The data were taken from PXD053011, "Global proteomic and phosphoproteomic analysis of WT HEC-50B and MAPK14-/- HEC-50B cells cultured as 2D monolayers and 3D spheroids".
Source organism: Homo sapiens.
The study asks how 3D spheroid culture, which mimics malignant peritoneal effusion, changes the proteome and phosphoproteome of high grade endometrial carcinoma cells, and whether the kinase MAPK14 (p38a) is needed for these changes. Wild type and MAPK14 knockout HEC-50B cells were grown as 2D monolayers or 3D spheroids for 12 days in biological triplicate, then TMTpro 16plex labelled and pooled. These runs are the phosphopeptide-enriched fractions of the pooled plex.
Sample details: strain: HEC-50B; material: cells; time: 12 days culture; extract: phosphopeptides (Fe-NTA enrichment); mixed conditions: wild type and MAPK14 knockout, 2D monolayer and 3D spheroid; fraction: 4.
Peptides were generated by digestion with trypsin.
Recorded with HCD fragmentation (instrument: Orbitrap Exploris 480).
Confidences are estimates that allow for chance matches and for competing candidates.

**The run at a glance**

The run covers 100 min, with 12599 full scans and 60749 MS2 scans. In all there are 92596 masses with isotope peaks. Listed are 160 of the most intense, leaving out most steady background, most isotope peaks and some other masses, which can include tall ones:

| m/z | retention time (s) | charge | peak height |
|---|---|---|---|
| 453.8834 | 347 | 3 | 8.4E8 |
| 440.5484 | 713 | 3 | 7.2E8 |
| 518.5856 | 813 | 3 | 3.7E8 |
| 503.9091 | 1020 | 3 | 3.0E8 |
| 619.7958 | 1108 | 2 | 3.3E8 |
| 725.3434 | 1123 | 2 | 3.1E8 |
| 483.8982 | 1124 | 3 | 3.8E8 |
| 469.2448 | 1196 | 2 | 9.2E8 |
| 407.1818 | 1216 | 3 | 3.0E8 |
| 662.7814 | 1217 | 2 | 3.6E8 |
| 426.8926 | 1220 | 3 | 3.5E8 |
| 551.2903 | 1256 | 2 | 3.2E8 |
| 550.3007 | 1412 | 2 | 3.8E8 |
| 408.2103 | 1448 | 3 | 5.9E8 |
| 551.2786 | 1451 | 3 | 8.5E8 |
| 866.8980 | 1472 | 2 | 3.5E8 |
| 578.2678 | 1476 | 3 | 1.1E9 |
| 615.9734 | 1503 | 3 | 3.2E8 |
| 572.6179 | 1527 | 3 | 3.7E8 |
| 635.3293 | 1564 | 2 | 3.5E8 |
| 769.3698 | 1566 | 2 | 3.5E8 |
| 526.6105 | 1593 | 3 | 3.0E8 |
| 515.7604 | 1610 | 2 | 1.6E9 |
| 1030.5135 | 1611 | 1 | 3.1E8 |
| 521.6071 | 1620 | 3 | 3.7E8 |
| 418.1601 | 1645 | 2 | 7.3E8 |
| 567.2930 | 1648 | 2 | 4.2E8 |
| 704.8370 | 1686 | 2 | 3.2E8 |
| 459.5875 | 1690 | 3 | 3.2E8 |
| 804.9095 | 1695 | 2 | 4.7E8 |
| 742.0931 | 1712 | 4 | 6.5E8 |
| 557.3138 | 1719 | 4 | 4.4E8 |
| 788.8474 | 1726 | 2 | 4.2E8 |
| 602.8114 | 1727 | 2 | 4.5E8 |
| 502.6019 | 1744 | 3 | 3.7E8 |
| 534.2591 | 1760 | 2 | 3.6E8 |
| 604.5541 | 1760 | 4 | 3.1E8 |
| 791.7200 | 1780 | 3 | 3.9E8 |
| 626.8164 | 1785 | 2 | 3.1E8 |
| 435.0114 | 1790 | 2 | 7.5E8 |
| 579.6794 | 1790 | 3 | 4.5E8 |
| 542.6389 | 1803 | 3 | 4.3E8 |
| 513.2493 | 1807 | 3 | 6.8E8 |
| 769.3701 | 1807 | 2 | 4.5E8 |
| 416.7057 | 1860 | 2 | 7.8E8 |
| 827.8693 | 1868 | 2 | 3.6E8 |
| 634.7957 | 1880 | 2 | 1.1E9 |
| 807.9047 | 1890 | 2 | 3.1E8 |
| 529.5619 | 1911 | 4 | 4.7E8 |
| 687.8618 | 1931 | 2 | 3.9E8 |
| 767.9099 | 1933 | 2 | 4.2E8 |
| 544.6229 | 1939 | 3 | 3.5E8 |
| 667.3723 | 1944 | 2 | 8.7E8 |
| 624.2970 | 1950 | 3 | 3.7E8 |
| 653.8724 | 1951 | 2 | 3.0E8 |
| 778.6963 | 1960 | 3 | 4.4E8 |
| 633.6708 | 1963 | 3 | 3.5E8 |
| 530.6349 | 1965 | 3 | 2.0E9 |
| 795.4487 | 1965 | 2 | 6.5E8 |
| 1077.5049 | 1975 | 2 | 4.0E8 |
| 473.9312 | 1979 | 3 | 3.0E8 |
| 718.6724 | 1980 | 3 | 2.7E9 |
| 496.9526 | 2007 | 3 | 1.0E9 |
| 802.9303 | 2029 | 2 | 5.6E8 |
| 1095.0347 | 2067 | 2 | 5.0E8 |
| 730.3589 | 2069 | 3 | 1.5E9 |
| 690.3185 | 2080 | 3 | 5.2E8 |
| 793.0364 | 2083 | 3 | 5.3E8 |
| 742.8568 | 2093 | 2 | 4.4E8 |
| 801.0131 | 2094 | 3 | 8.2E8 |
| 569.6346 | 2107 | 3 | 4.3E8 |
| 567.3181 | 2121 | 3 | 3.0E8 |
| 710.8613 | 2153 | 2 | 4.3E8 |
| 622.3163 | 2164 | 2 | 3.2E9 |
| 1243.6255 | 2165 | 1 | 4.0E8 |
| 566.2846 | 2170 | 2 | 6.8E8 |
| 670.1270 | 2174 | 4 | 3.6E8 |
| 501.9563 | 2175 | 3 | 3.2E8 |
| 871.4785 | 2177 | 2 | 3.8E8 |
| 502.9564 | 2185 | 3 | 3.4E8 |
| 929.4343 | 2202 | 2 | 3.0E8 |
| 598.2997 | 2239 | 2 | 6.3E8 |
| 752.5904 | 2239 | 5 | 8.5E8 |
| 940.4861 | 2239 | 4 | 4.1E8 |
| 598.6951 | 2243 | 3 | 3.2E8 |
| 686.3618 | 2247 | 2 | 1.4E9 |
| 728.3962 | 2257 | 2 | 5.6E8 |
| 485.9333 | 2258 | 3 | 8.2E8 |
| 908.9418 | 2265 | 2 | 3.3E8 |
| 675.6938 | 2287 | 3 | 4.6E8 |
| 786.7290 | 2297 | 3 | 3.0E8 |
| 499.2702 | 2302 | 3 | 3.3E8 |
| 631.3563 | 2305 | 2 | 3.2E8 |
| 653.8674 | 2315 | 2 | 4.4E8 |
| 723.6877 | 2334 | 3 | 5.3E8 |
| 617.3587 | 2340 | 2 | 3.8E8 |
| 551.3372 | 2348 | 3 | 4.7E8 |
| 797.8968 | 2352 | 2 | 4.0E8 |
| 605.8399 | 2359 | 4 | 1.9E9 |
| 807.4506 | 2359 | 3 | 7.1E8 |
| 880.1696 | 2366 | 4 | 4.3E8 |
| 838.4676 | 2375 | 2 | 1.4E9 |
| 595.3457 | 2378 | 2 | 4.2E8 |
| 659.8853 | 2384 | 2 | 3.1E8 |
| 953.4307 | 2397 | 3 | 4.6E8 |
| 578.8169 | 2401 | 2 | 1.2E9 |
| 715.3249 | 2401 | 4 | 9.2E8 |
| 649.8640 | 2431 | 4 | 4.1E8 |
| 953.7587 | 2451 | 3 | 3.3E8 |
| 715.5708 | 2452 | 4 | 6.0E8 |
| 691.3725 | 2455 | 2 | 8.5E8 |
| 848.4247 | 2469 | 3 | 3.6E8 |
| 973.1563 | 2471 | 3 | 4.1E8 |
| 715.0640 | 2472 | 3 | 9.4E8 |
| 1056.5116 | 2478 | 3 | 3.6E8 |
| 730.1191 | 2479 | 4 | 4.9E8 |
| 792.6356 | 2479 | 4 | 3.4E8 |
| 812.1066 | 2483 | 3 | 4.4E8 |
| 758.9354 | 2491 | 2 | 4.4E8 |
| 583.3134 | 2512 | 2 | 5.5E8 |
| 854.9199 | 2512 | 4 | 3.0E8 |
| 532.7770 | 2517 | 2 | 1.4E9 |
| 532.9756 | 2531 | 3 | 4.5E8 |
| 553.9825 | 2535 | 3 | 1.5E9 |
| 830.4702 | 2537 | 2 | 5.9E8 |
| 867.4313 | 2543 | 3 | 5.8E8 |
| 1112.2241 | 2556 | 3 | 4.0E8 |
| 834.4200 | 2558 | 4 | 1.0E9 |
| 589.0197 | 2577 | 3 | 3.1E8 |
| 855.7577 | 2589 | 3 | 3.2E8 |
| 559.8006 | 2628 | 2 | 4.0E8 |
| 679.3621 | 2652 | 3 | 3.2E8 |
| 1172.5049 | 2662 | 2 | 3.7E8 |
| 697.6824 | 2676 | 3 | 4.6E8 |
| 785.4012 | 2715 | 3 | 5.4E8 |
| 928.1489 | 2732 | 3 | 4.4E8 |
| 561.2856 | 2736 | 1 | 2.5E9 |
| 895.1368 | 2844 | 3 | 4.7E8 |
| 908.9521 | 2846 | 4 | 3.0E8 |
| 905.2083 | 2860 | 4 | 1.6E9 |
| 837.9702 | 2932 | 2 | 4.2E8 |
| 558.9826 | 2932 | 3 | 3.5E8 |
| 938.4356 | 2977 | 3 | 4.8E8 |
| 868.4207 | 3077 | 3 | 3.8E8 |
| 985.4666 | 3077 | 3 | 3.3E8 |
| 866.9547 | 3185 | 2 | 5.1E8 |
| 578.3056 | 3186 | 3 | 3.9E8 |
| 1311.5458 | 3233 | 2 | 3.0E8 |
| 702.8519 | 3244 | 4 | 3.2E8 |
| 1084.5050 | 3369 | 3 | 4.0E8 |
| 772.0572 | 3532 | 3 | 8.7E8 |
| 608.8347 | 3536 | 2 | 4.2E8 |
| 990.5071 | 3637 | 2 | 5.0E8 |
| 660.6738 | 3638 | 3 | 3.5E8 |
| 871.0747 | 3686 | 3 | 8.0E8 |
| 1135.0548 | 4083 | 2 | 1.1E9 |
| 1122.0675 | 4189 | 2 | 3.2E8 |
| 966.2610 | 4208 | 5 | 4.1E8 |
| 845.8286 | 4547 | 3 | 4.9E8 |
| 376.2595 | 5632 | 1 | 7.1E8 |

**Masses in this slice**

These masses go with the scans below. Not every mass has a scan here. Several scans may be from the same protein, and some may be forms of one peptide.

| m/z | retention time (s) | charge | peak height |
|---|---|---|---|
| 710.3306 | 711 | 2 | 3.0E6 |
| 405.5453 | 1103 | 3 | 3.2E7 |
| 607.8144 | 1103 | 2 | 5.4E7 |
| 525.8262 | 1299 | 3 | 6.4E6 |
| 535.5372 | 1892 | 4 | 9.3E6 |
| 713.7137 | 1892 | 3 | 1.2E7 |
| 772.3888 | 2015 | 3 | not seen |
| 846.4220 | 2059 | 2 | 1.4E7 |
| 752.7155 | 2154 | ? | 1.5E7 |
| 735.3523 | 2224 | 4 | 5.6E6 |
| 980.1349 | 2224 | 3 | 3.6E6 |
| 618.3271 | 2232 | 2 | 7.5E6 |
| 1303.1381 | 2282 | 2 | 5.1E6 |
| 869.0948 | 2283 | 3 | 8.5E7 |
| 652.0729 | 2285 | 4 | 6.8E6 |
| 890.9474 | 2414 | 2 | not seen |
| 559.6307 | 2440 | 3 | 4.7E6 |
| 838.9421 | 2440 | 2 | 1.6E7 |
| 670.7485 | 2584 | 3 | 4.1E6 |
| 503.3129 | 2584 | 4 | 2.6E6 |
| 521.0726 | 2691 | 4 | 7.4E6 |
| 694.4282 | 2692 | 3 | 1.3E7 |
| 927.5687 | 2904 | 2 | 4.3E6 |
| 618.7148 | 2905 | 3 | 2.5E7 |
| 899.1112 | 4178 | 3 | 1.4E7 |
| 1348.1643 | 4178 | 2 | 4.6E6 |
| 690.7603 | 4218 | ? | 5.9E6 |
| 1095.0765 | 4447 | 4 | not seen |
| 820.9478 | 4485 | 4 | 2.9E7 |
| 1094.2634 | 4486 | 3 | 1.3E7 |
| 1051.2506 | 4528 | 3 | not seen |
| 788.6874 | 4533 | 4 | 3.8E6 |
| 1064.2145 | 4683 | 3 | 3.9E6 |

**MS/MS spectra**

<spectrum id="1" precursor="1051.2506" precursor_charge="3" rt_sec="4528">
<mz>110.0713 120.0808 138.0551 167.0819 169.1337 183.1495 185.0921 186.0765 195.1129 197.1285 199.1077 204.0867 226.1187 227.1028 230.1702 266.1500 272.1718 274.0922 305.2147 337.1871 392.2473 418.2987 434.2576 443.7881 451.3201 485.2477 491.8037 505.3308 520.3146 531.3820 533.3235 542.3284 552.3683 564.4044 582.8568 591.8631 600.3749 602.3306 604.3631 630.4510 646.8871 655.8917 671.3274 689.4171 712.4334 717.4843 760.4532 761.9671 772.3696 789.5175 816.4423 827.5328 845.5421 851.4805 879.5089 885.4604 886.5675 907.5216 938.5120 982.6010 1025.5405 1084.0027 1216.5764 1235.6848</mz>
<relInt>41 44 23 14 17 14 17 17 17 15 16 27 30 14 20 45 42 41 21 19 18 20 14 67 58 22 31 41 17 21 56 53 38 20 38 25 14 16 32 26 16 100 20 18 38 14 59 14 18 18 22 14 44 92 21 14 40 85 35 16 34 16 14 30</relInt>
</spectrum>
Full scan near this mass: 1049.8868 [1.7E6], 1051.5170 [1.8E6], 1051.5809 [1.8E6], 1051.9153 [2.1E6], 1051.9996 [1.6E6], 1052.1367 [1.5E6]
Peptide candidates:
#1 (tmtpro)-LLVSQHTVQLVGGLS(ph)PLSSPSDTK(tmtpro) (secure, 99%)
Assignments:
655.8917	b9²⁺
851.4805	y5
451.3201	y1
533.3235	b7-H2O²⁺
542.3284	b7²⁺
845.5421	b5
110.0713	imm H
552.3683	y2
582.8568	b8-H2O²⁺
712.4334	b10²⁺
938.5120	y6
1025.5405	y7
491.8037	b6²⁺
1235.6848	y9
630.4510	b3
591.8631	b8²⁺
305.2147	cleaved tag
531.3820	b2
418.2987	b1
185.0921	int SP
982.6010	b6
646.8871	b9-H2O²⁺
761.9671	b11²⁺
717.4843	b4
827.5328	b5-H2O
167.0819	int SP-H2O

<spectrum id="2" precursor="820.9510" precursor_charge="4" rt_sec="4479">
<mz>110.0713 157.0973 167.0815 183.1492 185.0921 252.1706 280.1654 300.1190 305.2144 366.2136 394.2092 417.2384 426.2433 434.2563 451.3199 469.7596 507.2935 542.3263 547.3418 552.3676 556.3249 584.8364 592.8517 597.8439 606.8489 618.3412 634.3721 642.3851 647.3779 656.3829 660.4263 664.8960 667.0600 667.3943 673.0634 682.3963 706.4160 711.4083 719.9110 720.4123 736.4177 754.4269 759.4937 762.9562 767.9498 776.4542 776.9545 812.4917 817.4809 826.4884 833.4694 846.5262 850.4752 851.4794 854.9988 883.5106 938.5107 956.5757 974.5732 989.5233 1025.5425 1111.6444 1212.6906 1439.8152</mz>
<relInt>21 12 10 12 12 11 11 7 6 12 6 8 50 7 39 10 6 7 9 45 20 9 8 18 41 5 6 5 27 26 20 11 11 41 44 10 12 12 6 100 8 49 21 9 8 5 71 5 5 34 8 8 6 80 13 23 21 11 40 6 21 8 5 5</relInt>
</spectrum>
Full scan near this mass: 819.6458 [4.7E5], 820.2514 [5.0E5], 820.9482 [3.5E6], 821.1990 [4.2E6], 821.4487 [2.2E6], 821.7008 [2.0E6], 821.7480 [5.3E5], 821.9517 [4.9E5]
Against scan 1, the neutral mass is about 129.04 Da heavier. The peaks in common include scan 1's y1, y2, y5, y6 and y7. Moved by the same mass: that scan's b1 to 547.3418 (b2 here), b2 to 660.4263 (b3 here), b3 to 759.4937 (b4 here), b4 to 846.5262 (b5 here), b6 to 1111.6444 (b7 here).
Peptide candidates:
#1 (tmtpro)-ELLVSQHTVQLVGGLS(ph)PLSSPSDTK(tmtpro) (secure, 99%)
Assignments:
720.4123	b10²⁺
851.4794	y5
776.9545	b11²⁺
426.2433	y5²⁺
754.4269	y4
552.3676	y2
667.3943	y3
606.8489	b8²⁺
451.3199	y1
826.4884	b12²⁺
647.3779	b9-H2O²⁺
656.3829	b9²⁺
883.5106	b14²⁺
938.5107	y6
1025.5425	y7
110.0713	imm H
759.4937	b4
660.4263	b3
556.3249	b7²⁺
597.8439	b8-H2O²⁺
854.9988	b13²⁺
157.0973	int VG
711.4083	b10-H2O²⁺
185.0921	int SP
956.5757	b6-H2O
469.7596	y6²⁺
167.0815	int SP-H2O
547.3418	b2
417.2384	y5-H2O²⁺
736.4177	y4-H2O
767.9498	b11-H2O²⁺
1111.6444	b7
846.5262	b5
833.4694	y5-H2O
300.1190	int PSD
434.2563	b1
305.2144	cleaved tag
1439.8152	b10
1212.6906	b8
618.3412	y9²⁺
817.4809	b12-H2O²⁺

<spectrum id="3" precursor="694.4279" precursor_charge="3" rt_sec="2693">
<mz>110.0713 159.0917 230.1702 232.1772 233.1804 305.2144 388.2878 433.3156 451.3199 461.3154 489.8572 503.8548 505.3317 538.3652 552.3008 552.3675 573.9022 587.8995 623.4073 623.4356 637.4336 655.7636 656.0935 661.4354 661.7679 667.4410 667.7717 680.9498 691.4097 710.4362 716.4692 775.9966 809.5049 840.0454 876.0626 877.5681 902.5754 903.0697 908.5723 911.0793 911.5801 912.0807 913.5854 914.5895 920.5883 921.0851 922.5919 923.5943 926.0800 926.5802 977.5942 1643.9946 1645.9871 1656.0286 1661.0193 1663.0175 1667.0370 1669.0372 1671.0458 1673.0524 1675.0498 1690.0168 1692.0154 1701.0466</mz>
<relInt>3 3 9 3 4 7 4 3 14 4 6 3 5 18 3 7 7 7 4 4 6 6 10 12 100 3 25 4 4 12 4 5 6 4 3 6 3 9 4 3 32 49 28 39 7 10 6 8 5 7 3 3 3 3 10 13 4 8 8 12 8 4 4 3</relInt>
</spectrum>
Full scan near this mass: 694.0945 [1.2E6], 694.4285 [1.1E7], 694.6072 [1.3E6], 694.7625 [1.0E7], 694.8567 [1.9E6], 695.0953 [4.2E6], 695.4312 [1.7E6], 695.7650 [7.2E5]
Peptide candidates:
#1 (tmtpro)-RK(tmtpro)IS(ph)VVSATK(tmtpro) (secure, 98%)
Assignments:
661.7679	precursor-H3PO4³⁺
538.3652	b4-H3PO4²⁺
451.3199	y1
710.4362	y4
587.8995	b5-H3PO4²⁺
552.3675	y2
305.2144	cleaved tag
637.4336	b6-H3PO4²⁺
809.5049	y5
680.9498	b7-H3PO4²⁺
716.4692	b8-H3PO4²⁺
908.5723	y6
461.3154	b1
623.4073	y3
433.3156	a1
977.5942	y7-H3PO4
503.8548	b3²⁺

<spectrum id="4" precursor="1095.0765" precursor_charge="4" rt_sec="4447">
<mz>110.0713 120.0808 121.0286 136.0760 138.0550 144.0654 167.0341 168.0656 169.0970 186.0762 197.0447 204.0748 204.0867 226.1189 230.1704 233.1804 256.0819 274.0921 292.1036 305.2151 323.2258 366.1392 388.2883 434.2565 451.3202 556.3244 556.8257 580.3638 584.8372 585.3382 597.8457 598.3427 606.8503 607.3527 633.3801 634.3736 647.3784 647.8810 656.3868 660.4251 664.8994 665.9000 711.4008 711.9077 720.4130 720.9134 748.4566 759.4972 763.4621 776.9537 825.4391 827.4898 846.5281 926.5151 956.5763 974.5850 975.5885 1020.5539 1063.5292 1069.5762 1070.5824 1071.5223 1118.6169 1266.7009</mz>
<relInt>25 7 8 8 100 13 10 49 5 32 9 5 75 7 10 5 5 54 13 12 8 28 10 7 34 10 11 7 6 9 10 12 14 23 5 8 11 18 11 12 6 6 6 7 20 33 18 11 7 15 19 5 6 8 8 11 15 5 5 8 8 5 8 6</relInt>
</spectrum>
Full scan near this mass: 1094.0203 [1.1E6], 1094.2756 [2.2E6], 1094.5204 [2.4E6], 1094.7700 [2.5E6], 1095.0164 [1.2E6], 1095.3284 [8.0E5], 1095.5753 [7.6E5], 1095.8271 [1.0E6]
Peptide candidates:
#1 (tmtpro)-ELLVSQHTVQLVGGLS(ph)PLSSPSDTK(tmtpro)AES(ph)PAEK(tmtpro) (outside chance, 25%)
#2 (tmtpro)-ELLVSQHTVQLVGGLSPLSS(ph)PSDTK(tmtpro)AES(ph)PAEK(tmtpro) (outside chance, 15%)
#3 (tmtpro)-ELLVSQHTVQLVGGLS(ph)PLSS(ph)PSDTK(tmtpro)AESPAEK(tmtpro) (outside chance, 15%)
#4 (tmtpro)-ELLVSQHTVQLVGGLSPLSSPS(ph)DTK(tmtpro)AES(ph)PAEK(tmtpro) (outside chance, 5%)
The fragments leave the site open.
Assignments under the best match:
451.3202	y1
720.9134	b10²⁺ isotope
110.0713	imm H
720.4130	b10²⁺
748.4566	y4
647.8810	b9-H2O²⁺ isotope
776.9537	b11²⁺
606.8503	b8²⁺
598.3427	b8-NH3²⁺
305.2151	cleaved tag
660.4251	b3
556.8257	b7²⁺ isotope
759.4972	b4
647.3784	b9-H2O²⁺
974.5850	b6
656.3868	b9²⁺
597.8457	b8-H2O²⁺
556.3244	b7²⁺
1070.5824	precursor-H3PO4⁴⁺
634.3736	y3-NH3
956.5763	b6-H2O
434.2565	b1
711.9077	b10-NH3²⁺
580.3638	y2
711.4008	b10-H2O²⁺
846.5281	b5

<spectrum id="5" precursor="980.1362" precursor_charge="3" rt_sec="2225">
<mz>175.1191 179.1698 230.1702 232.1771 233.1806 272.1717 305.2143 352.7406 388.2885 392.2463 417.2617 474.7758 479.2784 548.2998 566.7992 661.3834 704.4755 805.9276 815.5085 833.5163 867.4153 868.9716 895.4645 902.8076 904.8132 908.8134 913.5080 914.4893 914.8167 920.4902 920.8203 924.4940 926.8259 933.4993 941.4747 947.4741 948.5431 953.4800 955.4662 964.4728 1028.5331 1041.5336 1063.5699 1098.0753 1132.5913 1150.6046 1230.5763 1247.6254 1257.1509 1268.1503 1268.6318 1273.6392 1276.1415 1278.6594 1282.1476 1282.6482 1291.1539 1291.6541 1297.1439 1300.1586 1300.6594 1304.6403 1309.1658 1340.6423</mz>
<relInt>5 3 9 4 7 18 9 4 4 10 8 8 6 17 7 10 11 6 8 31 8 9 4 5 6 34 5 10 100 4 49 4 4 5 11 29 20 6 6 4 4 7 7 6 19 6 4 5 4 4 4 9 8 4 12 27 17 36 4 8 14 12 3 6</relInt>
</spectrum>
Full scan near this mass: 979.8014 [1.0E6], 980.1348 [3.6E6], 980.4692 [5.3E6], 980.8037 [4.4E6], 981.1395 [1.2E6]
Peptide candidates:
#1 (tmtpro)-SSS(ph)ISEEK(tmtpro)GDS(ph)DDEK(tmtpro)PR (probable, 95%)
Assignments:
833.5163	y4
947.4741	precursor-H3PO4³⁺
948.5431	y5
1132.5913	y7-H3PO4
272.1717	y2
548.2998	b3-H3PO4
1304.6403	y9-H3PO4
704.4755	y3
392.2463	b1
661.3834	b4-H3PO4
868.9716	y10-H3PO4²⁺
305.2143	cleaved tag
417.2617	y4²⁺
474.7758	y5²⁺
815.5085	y4-H2O
566.7992	y7-H3PO4²⁺
1063.5699	y6
1041.5336	y13-H3PO4²⁺
805.9276	b10-H3PO4²⁺
1098.0753	y14-H3PO4²⁺
479.2784	b2
933.4993	y11-H3PO4²⁺
175.1191	y1
1247.6254	y8-H3PO4
1230.5763	y7
352.7406	y3²⁺

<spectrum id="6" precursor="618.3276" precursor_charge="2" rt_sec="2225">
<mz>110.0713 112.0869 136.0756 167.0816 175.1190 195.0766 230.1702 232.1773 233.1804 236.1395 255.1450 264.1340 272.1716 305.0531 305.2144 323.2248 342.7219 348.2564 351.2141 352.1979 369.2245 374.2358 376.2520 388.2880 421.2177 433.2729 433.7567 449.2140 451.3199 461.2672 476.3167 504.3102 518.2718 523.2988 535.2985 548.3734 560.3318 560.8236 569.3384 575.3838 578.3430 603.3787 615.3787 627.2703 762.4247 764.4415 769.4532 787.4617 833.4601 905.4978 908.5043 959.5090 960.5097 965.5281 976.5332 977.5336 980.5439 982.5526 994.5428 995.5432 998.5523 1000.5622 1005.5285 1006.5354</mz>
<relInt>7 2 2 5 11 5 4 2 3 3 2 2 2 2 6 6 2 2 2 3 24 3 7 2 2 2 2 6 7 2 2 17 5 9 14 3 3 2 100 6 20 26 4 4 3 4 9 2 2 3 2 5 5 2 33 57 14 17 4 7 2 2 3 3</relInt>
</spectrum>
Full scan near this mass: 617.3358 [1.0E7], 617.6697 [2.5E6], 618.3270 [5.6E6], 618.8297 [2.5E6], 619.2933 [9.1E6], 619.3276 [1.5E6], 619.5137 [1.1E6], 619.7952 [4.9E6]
Peptide candidates:
#1 (tmtpro)-AQVPS(ph)PPR (secure, 99%)
Assignments:
569.3384	precursor-H3PO4²⁺
603.3787	b3
369.2245	y3
504.3102	b2
535.2985	y5-H3PO4
175.1190	y1
769.4532	b5-H3PO4
376.2520	b1
305.2144	cleaved tag
575.3838	a3
352.1979	y3-NH3
762.4247	y7-H3PO4
351.2141	y3-H2O
255.1450	y2-NH3
476.3167	a2
272.1716	y2
348.2564	a1
112.0869	imm R-NH3

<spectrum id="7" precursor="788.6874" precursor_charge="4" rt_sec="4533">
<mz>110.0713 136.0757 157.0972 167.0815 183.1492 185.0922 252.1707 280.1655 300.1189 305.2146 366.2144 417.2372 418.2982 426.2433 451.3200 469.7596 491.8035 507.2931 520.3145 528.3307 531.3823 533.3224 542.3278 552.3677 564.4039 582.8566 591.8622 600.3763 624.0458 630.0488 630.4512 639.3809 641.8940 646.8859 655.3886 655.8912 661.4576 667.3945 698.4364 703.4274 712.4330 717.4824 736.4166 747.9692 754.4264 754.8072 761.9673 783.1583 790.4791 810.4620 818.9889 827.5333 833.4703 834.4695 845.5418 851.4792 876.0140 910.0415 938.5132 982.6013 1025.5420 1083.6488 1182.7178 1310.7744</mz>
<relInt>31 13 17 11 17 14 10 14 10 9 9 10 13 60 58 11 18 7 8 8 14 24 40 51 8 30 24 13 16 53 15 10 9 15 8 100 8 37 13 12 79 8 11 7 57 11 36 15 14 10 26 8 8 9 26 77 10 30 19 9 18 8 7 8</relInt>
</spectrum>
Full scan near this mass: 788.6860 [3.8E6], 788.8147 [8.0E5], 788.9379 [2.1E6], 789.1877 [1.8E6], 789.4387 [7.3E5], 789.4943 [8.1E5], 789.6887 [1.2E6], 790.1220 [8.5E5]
The same neutral mass as scan 1, at another charge and at about the same time. Recurring here: scan 1's b9²⁺, b10²⁺, b11²⁺, y1, y2, y5, y6 and y7.
Peptide candidates:
#1 (tmtpro)-LLVSQHTVQLVGGLS(ph)PLSSPSDTK(tmtpro) (secure, 99%)
Assignments:
655.8912	b9²⁺
712.4330	b10²⁺
851.4792	y5
426.2433	y5²⁺
451.3200	y1
754.4264	y4
552.3677	y2
542.3278	b7²⁺
667.3945	y3
761.9673	b11²⁺
110.0713	imm H
582.8566	b8-H2O²⁺
910.0415	b15-H3PO4²⁺
845.5418	b5
818.9889	b13²⁺
591.8622	b8²⁺
533.3224	b7-H2O²⁺
938.5132	y6
491.8035	b6²⁺
1025.5420	y7
157.0972	int VG
630.4512	b3
646.8859	b9-H2O²⁺
531.3823	b2
790.4791	b12²⁺
185.0922	int SP
418.2982	b1
703.4274	b10-H2O²⁺
469.7596	y6²⁺
736.4166	y4-H2O
167.0815	int SP-H2O
417.2372	y5-H2O²⁺
300.1189	int PSD
305.2146	cleaved tag
982.6013	b6
1310.7744	b9
827.5333	b5-H2O
833.4703	y5-H2O
717.4824	b4
1083.6488	b7
1182.7178	b8

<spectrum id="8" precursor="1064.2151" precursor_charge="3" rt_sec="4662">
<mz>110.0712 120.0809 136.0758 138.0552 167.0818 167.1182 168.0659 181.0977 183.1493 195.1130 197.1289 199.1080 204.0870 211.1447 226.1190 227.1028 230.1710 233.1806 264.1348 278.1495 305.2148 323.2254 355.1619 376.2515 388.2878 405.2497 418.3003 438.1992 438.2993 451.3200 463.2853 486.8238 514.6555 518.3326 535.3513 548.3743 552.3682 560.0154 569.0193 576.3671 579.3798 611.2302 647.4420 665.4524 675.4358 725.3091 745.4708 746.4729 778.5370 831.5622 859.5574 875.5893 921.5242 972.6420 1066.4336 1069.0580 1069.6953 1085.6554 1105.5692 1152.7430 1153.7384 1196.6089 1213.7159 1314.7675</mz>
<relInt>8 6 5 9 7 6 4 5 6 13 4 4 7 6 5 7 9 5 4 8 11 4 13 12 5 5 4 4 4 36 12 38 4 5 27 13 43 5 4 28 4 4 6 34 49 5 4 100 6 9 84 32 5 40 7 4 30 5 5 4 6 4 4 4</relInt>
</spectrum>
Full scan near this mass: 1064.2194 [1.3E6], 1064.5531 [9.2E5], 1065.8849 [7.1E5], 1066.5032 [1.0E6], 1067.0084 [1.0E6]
Peptide candidates:
#1 (tmtpro)-ASLVALPEQTAS(ph)EEET(ph)PPPLLTK(tmtpro) picked at isotope +1 (probable, 85%)
#2 (tmtpro)-ASLVALPEQT(ph)ASEEET(ph)PPPLLTK(tmtpro) picked at isotope +1 (outside chance, 10%)
The fragments leave the site open.
Assignments under the best match:
746.4729	b5
859.5574	b6
675.4358	b4
552.3682	y2
972.6420	y6
486.8238	y6²⁺
451.3200	y1
665.4524	y3
875.5893	y5
1069.6953	y7
576.3671	b3
535.3513	y7²⁺
548.3743	a3
195.1130	int PP
355.1619	int PEQ
463.2853	b2
376.2515	b1
305.2148	cleaved tag
831.5622	a6
227.1028	int PE
183.1493	int LP-CO
647.4420	y3-H2O
211.1447	int LP
778.5370	y4
167.1182	int PP-CO
1085.6554	b8
405.2497	int PPPL
518.3326	int PPPLL
438.2993	y5²⁺
1314.7675	b10
199.1080	int PE-CO
1213.7159	b9

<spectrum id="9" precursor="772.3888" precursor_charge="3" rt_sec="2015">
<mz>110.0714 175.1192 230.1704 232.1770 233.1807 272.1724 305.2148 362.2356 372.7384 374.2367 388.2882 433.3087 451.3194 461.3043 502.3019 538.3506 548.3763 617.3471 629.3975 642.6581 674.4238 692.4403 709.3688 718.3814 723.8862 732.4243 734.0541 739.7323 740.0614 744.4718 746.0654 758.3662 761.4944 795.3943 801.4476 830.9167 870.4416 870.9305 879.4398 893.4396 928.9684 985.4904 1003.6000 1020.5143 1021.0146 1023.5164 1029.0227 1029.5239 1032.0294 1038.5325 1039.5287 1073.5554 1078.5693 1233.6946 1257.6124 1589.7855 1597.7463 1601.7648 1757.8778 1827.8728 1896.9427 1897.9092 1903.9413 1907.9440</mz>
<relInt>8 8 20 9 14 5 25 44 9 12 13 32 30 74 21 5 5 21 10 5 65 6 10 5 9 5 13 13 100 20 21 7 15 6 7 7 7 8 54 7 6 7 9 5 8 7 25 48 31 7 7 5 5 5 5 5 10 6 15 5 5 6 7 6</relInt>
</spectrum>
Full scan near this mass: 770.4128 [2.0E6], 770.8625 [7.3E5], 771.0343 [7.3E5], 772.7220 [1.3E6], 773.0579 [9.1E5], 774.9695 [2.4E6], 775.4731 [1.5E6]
Peptide candidates:
#1 (tmtpro)-GVPAGNS(ph)DTEGGQPGRK(tmtpro) (probable, 90%)
Assignments:
461.3043	b2
362.2356	b1
433.3087	a2
451.3194	y1
305.2148	cleaved tag
502.3019	y7²⁺
617.3471	y9²⁺
744.4718	y4-NH3
761.4944	y4
739.7323	precursor-H3PO4³⁺
629.3975	b4
709.3688	y11-H3PO4²⁺
372.7384	y4-NH3²⁺
1003.6000	y7
758.3662	y11²⁺
1233.6946	y9

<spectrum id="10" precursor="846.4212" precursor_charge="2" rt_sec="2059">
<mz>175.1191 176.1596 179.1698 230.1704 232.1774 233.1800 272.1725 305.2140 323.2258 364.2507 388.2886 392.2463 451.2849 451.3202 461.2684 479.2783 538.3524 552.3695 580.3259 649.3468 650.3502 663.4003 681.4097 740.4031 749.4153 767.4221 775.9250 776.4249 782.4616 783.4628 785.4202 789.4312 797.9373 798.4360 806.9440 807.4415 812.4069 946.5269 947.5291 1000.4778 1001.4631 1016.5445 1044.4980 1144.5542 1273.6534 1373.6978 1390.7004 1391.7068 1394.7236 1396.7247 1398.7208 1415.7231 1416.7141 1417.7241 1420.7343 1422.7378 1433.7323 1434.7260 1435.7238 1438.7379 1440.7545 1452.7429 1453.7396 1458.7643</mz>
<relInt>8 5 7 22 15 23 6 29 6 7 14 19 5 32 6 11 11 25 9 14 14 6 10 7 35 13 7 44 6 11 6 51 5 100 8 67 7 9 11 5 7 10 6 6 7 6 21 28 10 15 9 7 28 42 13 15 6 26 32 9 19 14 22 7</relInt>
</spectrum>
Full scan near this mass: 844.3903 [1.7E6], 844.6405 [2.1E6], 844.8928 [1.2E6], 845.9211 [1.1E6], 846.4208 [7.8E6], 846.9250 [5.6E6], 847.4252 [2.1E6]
Peptide candidates:
#1 (tmtpro)-SSTS(ph)YTETK(tmtpro) (probable, 85%)
Assignments:
451.3202	y1
305.2140	cleaved tag
552.3695	y2
392.2463	b1
649.3468	b4-H3PO4
479.2783	b2
681.4097	y3
580.3259	b3
812.4069	b5-H3PO4
364.2507	a1
461.2684	b2-H2O
782.4616	y4
663.4003	y3-H2O
451.2849	a2

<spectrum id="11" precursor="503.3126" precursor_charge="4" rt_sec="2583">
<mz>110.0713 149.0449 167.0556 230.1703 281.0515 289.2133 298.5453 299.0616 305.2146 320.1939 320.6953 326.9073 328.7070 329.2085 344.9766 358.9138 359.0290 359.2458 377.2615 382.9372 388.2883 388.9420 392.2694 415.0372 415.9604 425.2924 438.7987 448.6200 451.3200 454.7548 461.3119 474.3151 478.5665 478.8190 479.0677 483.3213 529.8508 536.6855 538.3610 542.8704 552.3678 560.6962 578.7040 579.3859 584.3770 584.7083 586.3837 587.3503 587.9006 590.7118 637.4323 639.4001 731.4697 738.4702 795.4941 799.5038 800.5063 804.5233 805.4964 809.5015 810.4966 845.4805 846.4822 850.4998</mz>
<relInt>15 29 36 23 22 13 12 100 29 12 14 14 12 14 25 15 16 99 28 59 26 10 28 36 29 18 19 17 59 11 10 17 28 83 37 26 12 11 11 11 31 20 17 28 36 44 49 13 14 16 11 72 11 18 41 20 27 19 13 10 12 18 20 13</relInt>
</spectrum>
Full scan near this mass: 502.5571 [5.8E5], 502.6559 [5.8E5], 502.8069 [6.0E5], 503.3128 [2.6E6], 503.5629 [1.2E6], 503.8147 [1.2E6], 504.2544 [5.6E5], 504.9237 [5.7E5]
Peptide candidates:
#1 (tmtpro)-RK(tmtpro)IS(ph)VVSTK(tmtpro) (secure, 99%)
Assignments:
478.8190	precursor-H3PO4⁴⁺
639.4001	y3
451.3200	y1
479.0677	precursor-H3PO4⁴⁺ isotope
552.3678	y2
305.2146	cleaved tag
438.7987	b2-NH3²⁺
738.4702	y4
587.9006	b5-H3PO4²⁺
587.3503	b4²⁺
298.5453	b2³⁺
637.4323	b6-H3PO4²⁺
731.4697	b8-H3PO4²⁺
538.3610	b4-H3PO4²⁺
461.3119	b1

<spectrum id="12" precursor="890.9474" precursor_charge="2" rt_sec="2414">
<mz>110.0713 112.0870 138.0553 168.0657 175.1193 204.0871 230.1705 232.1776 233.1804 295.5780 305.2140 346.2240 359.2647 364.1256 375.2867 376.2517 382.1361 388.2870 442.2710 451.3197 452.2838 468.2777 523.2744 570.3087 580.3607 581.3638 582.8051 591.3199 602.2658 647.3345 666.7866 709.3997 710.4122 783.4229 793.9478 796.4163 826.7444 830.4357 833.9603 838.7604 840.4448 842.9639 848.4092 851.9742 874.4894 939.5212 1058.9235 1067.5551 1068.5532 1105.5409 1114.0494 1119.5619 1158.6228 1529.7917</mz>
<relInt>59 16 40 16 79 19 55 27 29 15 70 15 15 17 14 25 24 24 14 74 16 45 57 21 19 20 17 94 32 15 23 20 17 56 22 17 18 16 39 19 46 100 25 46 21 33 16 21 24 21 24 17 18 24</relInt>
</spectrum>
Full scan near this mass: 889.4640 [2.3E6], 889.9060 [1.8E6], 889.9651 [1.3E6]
Peptide candidates: unidentified

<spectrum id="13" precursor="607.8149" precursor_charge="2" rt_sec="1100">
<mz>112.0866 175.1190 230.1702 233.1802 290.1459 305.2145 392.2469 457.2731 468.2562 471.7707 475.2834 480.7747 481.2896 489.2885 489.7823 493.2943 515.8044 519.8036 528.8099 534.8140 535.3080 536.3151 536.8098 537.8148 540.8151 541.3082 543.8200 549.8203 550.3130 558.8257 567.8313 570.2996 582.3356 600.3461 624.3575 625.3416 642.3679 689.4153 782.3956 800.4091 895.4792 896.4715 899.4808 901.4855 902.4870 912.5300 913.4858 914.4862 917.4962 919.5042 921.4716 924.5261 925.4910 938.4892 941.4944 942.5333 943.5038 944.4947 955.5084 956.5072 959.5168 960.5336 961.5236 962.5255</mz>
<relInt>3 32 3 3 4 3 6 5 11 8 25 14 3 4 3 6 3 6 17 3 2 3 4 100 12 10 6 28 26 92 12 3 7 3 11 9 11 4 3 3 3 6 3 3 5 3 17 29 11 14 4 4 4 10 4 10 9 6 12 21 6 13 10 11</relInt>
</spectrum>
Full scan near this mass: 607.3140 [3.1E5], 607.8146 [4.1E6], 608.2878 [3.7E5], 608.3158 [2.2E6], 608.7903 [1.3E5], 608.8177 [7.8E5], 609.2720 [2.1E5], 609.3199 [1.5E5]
Peptide candidates:
#1 (tmtpro)-ST(ph)PVRDR (probable, 95%)
Assignments:
558.8257	precursor-H3PO4²⁺
175.1190	y1
475.2834	b2-H3PO4
624.3575	y5-H2O
468.2562	int PVRD
642.3679	y5
942.5333	b6-H3PO4
625.3416	y5-NH3
471.7707	b6-H3PO4²⁺
392.2469	b1
925.4910	b5
290.1459	y2
112.0866	imm R-NH3
305.2145	cleaved tag

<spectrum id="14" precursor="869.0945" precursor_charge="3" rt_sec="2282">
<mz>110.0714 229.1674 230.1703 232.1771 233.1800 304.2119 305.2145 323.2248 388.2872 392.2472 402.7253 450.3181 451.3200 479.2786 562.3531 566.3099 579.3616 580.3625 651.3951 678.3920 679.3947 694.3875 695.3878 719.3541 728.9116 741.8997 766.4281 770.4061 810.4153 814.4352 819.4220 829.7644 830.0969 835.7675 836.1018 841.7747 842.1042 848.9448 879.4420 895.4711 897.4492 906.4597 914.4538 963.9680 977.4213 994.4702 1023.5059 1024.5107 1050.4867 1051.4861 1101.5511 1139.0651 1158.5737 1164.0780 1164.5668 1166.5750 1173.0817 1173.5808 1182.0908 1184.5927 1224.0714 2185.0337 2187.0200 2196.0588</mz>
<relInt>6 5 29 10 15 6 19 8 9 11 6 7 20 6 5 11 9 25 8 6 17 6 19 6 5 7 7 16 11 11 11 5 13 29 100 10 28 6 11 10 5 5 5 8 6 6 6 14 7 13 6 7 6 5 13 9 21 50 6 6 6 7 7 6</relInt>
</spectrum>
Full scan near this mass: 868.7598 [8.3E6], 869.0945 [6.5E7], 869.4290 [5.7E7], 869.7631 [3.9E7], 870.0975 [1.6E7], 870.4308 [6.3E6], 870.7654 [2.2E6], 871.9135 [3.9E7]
Peptide candidates:
#1 (tmtpro)-SSSISEEK(tmtpro)GDS(ph)DDEK(tmtpro) (secure, 99%)
Assignments:
580.3625	y2
451.3200	y1
305.2145	cleaved tag
695.3878	y3
679.3947	b4
1024.5107	b7
1051.4861	y7-H3PO4
810.4153	y4
566.3099	b3
392.2472	b1
879.4420	y5-H3PO4
895.4711	b6
651.3951	a4
766.4281	b5
977.4213	y5
479.2786	b2
994.4702	y6-H3PO4
562.3531	y2-H2O
728.9116	b8²⁺

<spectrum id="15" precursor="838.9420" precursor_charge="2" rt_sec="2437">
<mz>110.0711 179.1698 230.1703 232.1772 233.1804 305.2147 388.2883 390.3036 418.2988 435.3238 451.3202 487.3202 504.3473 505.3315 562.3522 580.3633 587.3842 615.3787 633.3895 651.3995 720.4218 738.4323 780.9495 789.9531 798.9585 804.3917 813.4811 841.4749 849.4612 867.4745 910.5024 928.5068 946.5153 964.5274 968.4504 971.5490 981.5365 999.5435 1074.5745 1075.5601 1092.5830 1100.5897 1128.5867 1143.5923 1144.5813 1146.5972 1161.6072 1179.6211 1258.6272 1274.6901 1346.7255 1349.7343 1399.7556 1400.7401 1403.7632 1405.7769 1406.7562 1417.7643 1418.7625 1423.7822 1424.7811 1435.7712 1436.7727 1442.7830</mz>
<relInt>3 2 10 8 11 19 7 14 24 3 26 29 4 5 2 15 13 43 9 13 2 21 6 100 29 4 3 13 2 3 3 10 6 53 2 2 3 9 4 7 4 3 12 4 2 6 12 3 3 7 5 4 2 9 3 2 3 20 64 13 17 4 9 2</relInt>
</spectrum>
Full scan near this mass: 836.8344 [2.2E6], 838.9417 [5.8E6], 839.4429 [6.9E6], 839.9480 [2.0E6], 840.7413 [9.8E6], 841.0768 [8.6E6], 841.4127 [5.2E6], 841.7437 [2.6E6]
Peptide candidates:
#1 (tmtpro)-LS(ph)QPESAEK(tmtpro) (secure, 99%)
Assignments:
789.9531	precursor-H3PO4²⁺
964.5274	y6
615.3787	b3-H3PO4
487.3202	b2-H3PO4
451.3202	y1
418.2988	b1
738.4323	y4
305.2147	cleaved tag
580.3633	y2
390.3036	a1
841.4749	b5-H3PO4
651.3995	y3
1128.5867	b8-H3PO4
1161.6072	y8-H3PO4
928.5068	b6-H3PO4
999.5435	b7-H3PO4
633.3895	y3-H2O
1075.5601	y7-NH3
946.5153	y6-H2O
1092.5830	y7
1074.5745	y7-H2O
867.4745	y5
849.4612	y5-H2O
720.4218	y4-H2O
562.3522	y2-H2O

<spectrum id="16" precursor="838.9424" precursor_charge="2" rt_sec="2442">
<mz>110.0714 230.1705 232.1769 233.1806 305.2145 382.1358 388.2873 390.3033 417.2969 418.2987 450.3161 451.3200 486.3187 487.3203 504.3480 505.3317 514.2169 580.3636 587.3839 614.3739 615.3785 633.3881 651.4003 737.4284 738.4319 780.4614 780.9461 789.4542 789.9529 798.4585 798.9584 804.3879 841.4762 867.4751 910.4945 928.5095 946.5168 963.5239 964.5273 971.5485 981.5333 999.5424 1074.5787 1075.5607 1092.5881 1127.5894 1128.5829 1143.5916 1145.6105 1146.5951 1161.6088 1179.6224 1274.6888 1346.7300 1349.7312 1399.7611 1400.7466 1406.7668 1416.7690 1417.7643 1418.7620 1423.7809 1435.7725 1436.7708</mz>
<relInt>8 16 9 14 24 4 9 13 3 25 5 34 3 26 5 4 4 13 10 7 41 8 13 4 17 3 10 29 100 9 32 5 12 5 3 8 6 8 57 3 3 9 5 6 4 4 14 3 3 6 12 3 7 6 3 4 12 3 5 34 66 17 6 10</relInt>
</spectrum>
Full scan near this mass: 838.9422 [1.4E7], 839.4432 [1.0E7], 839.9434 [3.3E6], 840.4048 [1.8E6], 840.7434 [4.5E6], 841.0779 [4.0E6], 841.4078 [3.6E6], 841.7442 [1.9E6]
The same precursor as scan 15 and at about the same time. Recurring here: scan 15's b1, y1, y2, y3, y4, y5, y6 and y7.
Peptide candidates:
#1 (tmtpro)-LS(ph)QPESAEK(tmtpro) (secure, 99%)
Assignments:
789.9529	precursor-H3PO4²⁺
964.5273	y6
615.3785	b3-H3PO4
451.3200	y1
487.3203	b2-H3PO4
418.2987	b1
305.2145	cleaved tag
738.4319	y4
1128.5829	b8-H3PO4
580.3636	y2
651.4003	y3
390.3033	a1
1161.6088	y8-H3PO4
841.4762	b5-H3PO4
999.5424	b7-H3PO4
633.3881	y3-H2O
928.5095	b6-H3PO4
946.5168	y6-H2O
1075.5607	y7-NH3
867.4751	y5
1074.5787	y7-H2O
1092.5881	y7
514.2169	int PESAE

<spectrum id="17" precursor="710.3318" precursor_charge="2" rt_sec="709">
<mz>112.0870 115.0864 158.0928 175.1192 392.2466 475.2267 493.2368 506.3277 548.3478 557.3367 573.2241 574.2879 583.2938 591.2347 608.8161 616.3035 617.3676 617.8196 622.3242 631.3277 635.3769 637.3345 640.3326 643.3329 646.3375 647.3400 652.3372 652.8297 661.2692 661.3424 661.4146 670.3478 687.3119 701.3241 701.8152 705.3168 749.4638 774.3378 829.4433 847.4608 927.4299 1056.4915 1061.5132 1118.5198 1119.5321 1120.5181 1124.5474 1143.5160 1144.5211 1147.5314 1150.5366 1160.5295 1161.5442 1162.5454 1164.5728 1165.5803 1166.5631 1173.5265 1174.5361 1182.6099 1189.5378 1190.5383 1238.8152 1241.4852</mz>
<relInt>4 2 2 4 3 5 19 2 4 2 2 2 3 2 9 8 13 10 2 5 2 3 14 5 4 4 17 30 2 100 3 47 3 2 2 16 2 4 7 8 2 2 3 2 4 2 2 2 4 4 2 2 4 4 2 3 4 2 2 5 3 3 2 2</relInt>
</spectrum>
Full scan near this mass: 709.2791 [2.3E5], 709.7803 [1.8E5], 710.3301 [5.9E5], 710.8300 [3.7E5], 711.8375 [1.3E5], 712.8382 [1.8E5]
Peptide candidates:
#1 (tmtpro)-SRS(ph)PDSSGSR (secure, 99%)
Assignments:
661.3424	precursor-H3PO4²⁺
493.2368	y5
705.3168	y7
617.3676	b3-H3PO4
829.4433	b5-H3PO4
475.2267	y5-H2O
175.1192	y1
548.3478	b2
774.3378	y8-H3PO4
112.0870	imm R-NH3
687.3119	y7-H2O
392.2466	b1
158.0928	y1-NH3
927.4299	b5
701.8152	precursor-NH3²⁺
701.3241	precursor-H2O²⁺
591.2347	y6-NH3
574.2879	b9-H3PO4²⁺

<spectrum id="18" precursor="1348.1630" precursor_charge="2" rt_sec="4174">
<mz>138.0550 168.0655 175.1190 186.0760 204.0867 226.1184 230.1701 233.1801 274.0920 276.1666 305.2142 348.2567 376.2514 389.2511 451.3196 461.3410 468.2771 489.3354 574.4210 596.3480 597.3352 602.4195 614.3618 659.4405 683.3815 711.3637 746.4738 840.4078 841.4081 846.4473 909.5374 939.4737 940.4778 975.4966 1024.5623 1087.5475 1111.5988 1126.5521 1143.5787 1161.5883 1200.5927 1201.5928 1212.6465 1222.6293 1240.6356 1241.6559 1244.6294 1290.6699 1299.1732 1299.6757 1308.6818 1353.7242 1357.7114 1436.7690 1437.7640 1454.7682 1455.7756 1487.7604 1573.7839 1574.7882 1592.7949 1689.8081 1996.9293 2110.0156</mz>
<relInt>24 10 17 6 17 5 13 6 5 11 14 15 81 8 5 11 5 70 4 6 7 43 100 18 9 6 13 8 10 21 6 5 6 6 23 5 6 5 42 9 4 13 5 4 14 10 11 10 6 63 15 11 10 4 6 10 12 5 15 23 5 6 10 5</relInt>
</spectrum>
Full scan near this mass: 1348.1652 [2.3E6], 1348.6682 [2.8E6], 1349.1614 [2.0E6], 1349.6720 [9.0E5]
Peptide candidates:
#1 (tmtpro)-AILGSYDSELTPAEYS(ph)PQLTR (secure, 99%)
Assignments:
614.3618	y5
376.2514	b1
489.3354	b2
602.4195	b3
1143.5787	y10-H3PO4
1024.5623	b7
1574.7882	y14-H3PO4 isotope
846.4473	y7-H3PO4
659.4405	b4
175.1190	y1
1573.7839	y14-H3PO4
348.2567	a1
305.2142	cleaved tag
1240.6356	b9
746.4738	b5
1455.7756	b11 isotope
1244.6294	y11-H3PO4
461.3410	a2
1353.7242	b10
276.1666	y2
1454.7682	b11
1357.7114	y12-H3PO4
683.3815	y6-H3PO4
389.2511	y3
597.3352	y5-NH3
1437.7640	b11-H2O isotope
596.3480	y5-H2O
909.5374	b6
1299.1732	precursor-H3PO4²⁺
975.4966	y8-H3PO4
1111.5988	b8
226.1184	int PQ
1212.6465	a9
1222.6293	b9-H2O
574.4210	a3
1436.7690	b11-H2O

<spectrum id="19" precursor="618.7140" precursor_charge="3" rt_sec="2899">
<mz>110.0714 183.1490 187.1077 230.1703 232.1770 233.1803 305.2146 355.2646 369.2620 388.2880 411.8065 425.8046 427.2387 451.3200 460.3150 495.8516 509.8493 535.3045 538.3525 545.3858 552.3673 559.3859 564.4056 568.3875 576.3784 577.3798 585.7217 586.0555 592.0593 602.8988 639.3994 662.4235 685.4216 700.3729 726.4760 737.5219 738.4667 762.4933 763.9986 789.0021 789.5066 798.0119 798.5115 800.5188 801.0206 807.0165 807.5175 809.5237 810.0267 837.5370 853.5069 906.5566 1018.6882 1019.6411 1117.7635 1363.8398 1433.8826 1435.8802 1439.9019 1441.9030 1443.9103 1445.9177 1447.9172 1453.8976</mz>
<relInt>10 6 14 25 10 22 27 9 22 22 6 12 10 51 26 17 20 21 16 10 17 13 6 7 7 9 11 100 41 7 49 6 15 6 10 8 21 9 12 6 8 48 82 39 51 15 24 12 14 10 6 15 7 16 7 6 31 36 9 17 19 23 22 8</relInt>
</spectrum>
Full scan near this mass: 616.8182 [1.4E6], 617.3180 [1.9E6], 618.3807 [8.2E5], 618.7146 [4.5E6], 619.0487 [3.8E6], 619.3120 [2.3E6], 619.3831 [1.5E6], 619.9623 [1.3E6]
Against scan 11, the neutral mass is about 156.10 Da lighter. Recurring here: scan 11's y1, y2, y3 and y4.
Peptide candidates:
#1 (tmtpro)-K(tmtpro)IS(ph)VVSTK(tmtpro) (secure, 99%)
Assignments:
586.0555	precursor-H3PO4³⁺
451.3200	y1
639.3994	y3
305.2146	cleaved tag
460.3150	b3-H3PO4²⁺
369.2620	b1²⁺
738.4667	y4
509.8493	b4-H3PO4²⁺
552.3673	y2
1019.6411	y7-H3PO4
906.5566	y6-H3PO4
559.3859	b5-H3PO4²⁺
425.8046	b2²⁺
837.5370	y5
737.5219	b1
602.8988	b6-H3PO4²⁺
1117.7635	b5-H3PO4
1018.6882	b4-H3PO4

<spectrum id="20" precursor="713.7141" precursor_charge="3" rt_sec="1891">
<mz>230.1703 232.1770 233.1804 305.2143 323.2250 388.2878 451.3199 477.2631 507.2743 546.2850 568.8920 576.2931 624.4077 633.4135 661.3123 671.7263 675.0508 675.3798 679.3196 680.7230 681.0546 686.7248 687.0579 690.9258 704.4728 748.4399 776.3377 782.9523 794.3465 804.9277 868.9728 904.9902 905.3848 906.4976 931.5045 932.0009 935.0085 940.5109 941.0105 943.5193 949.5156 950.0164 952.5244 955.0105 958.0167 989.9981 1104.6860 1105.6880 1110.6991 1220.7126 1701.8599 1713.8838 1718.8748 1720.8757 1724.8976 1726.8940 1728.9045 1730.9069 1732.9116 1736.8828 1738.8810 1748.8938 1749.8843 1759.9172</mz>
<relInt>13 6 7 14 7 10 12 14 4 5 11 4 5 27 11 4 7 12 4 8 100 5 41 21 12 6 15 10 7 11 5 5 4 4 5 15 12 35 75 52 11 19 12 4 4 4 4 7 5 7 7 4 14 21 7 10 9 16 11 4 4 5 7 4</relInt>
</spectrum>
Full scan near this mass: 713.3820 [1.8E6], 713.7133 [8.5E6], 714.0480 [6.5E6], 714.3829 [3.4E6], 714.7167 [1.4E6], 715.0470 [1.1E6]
Peptide candidates:
#1 (tmtpro)-GDS(ph)DDEK(tmtpro)PRK(tmtpro) (secure, 99%)
Assignments:
681.0546	precursor-H3PO4³⁺
633.4135	y5²⁺
690.9258	y6²⁺
776.3377	b5-H3PO4
305.2143	cleaved tag
477.2631	b2
704.4728	y3
451.3199	y1
568.8920	y4²⁺
661.3123	b4-H3PO4
782.9523	y8-H3PO4²⁺
748.4399	y7²⁺
624.4077	y5-H2O²⁺
546.2850	b3-H3PO4
905.3848	b6-H3PO4

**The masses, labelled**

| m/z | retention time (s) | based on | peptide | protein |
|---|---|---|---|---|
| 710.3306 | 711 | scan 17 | (tmtpro)-SRS(ph)PDSSGSR | ACIN1 |
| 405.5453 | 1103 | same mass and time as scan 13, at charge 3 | (tmtpro)-ST(ph)PVRDR | ACIN1 |
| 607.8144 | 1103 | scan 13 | (tmtpro)-ST(ph)PVRDR | ACIN1 |
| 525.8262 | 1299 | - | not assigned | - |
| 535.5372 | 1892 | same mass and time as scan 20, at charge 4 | (tmtpro)-GDS(ph)DDEK(tmtpro)PRK(tmtpro) | ACIN1 |
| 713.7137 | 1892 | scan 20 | (tmtpro)-GDS(ph)DDEK(tmtpro)PRK(tmtpro) | ACIN1 |
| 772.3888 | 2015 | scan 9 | (tmtpro)-GVPAGNS(ph)DTEGGQPGRK(tmtpro) | ACIN1 |
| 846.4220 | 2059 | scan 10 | (tmtpro)-SSTS(ph)YTETK(tmtpro) | ACIN1 |
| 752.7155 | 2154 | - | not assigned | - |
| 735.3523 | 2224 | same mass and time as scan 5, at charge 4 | (tmtpro)-SSS(ph)ISEEK(tmtpro)GDS(ph)DDEK(tmtpro)PR | ACIN1 |
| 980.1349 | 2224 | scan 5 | (tmtpro)-SSS(ph)ISEEK(tmtpro)GDS(ph)DDEK(tmtpro)PR | ACIN1 |
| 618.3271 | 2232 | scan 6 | (tmtpro)-AQVPS(ph)PPR | ACIN1 |
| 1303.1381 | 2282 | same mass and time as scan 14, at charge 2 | (tmtpro)-SSSISEEK(tmtpro)GDS(ph)DDEK(tmtpro) | ACIN1 |
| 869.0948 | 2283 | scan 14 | (tmtpro)-SSSISEEK(tmtpro)GDS(ph)DDEK(tmtpro) | ACIN1 |
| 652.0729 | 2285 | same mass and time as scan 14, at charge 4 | (tmtpro)-SSSISEEK(tmtpro)GDS(ph)DDEK(tmtpro) | ACIN1 |
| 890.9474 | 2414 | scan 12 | not assigned | - |
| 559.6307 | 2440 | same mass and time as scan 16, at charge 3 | (tmtpro)-LS(ph)QPESAEK(tmtpro) | ACIN1 |
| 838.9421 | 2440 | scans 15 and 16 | (tmtpro)-LS(ph)QPESAEK(tmtpro) | ACIN1 |
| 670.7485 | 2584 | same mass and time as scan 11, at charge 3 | (tmtpro)-RK(tmtpro)IS(ph)VVSTK(tmtpro) | a variant or close relative of ACIN1 |
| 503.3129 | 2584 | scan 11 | (tmtpro)-RK(tmtpro)IS(ph)VVSTK(tmtpro) | a variant or close relative of ACIN1 |
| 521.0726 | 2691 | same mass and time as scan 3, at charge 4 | (tmtpro)-RK(tmtpro)IS(ph)VVSATK(tmtpro) | ACIN1 |
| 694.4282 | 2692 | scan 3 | (tmtpro)-RK(tmtpro)IS(ph)VVSATK(tmtpro) | ACIN1 |
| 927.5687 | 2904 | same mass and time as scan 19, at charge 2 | (tmtpro)-K(tmtpro)IS(ph)VVSTK(tmtpro) | a variant or close relative of ACIN1 |
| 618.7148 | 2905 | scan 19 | (tmtpro)-K(tmtpro)IS(ph)VVSTK(tmtpro) | a variant or close relative of ACIN1 |
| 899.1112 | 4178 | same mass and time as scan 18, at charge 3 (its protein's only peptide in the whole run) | (tmtpro)-AILGSYDSELTPAEYS(ph)PQLTR | MAD1L1 (rests on one peptide) |
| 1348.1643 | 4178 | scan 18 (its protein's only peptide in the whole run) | (tmtpro)-AILGSYDSELTPAEYS(ph)PQLTR | MAD1L1 (rests on one peptide) |
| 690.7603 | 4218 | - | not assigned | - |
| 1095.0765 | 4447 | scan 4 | (tmtpro)-ELLVSQHTVQLVGGLS(ph)PLSSPSDTK(tmtpro)AES(ph)PAEK(tmtpro) (only a guess) | ACIN1, if the peptide is right |
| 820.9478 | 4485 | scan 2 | (tmtpro)-ELLVSQHTVQLVGGLS(ph)PLSSPSDTK(tmtpro) | ACIN1 |
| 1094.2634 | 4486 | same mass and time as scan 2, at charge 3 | (tmtpro)-ELLVSQHTVQLVGGLS(ph)PLSSPSDTK(tmtpro) | ACIN1 |
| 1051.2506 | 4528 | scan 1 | (tmtpro)-LLVSQHTVQLVGGLS(ph)PLSSPSDTK(tmtpro) | ACIN1 |
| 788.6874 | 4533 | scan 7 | (tmtpro)-LLVSQHTVQLVGGLS(ph)PLSSPSDTK(tmtpro) | ACIN1 |
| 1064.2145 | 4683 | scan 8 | (tmtpro)-ASLVALPEQTAS(ph)EEET(ph)PPPLLTK(tmtpro) picked at isotope +1 (site uncertain) | ACIN1 |

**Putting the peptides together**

- Scans 1, 2, 3, 5, 6, 7, 8, 9, 10, 11, 13, 14, 15, 16, 17, 19 and 20: 15 peptides of Apoptotic chromatin condensation inducer in the nucleus (ACIN1, Q9UKV3) or of its close relatives. Scan 4 may belong here too.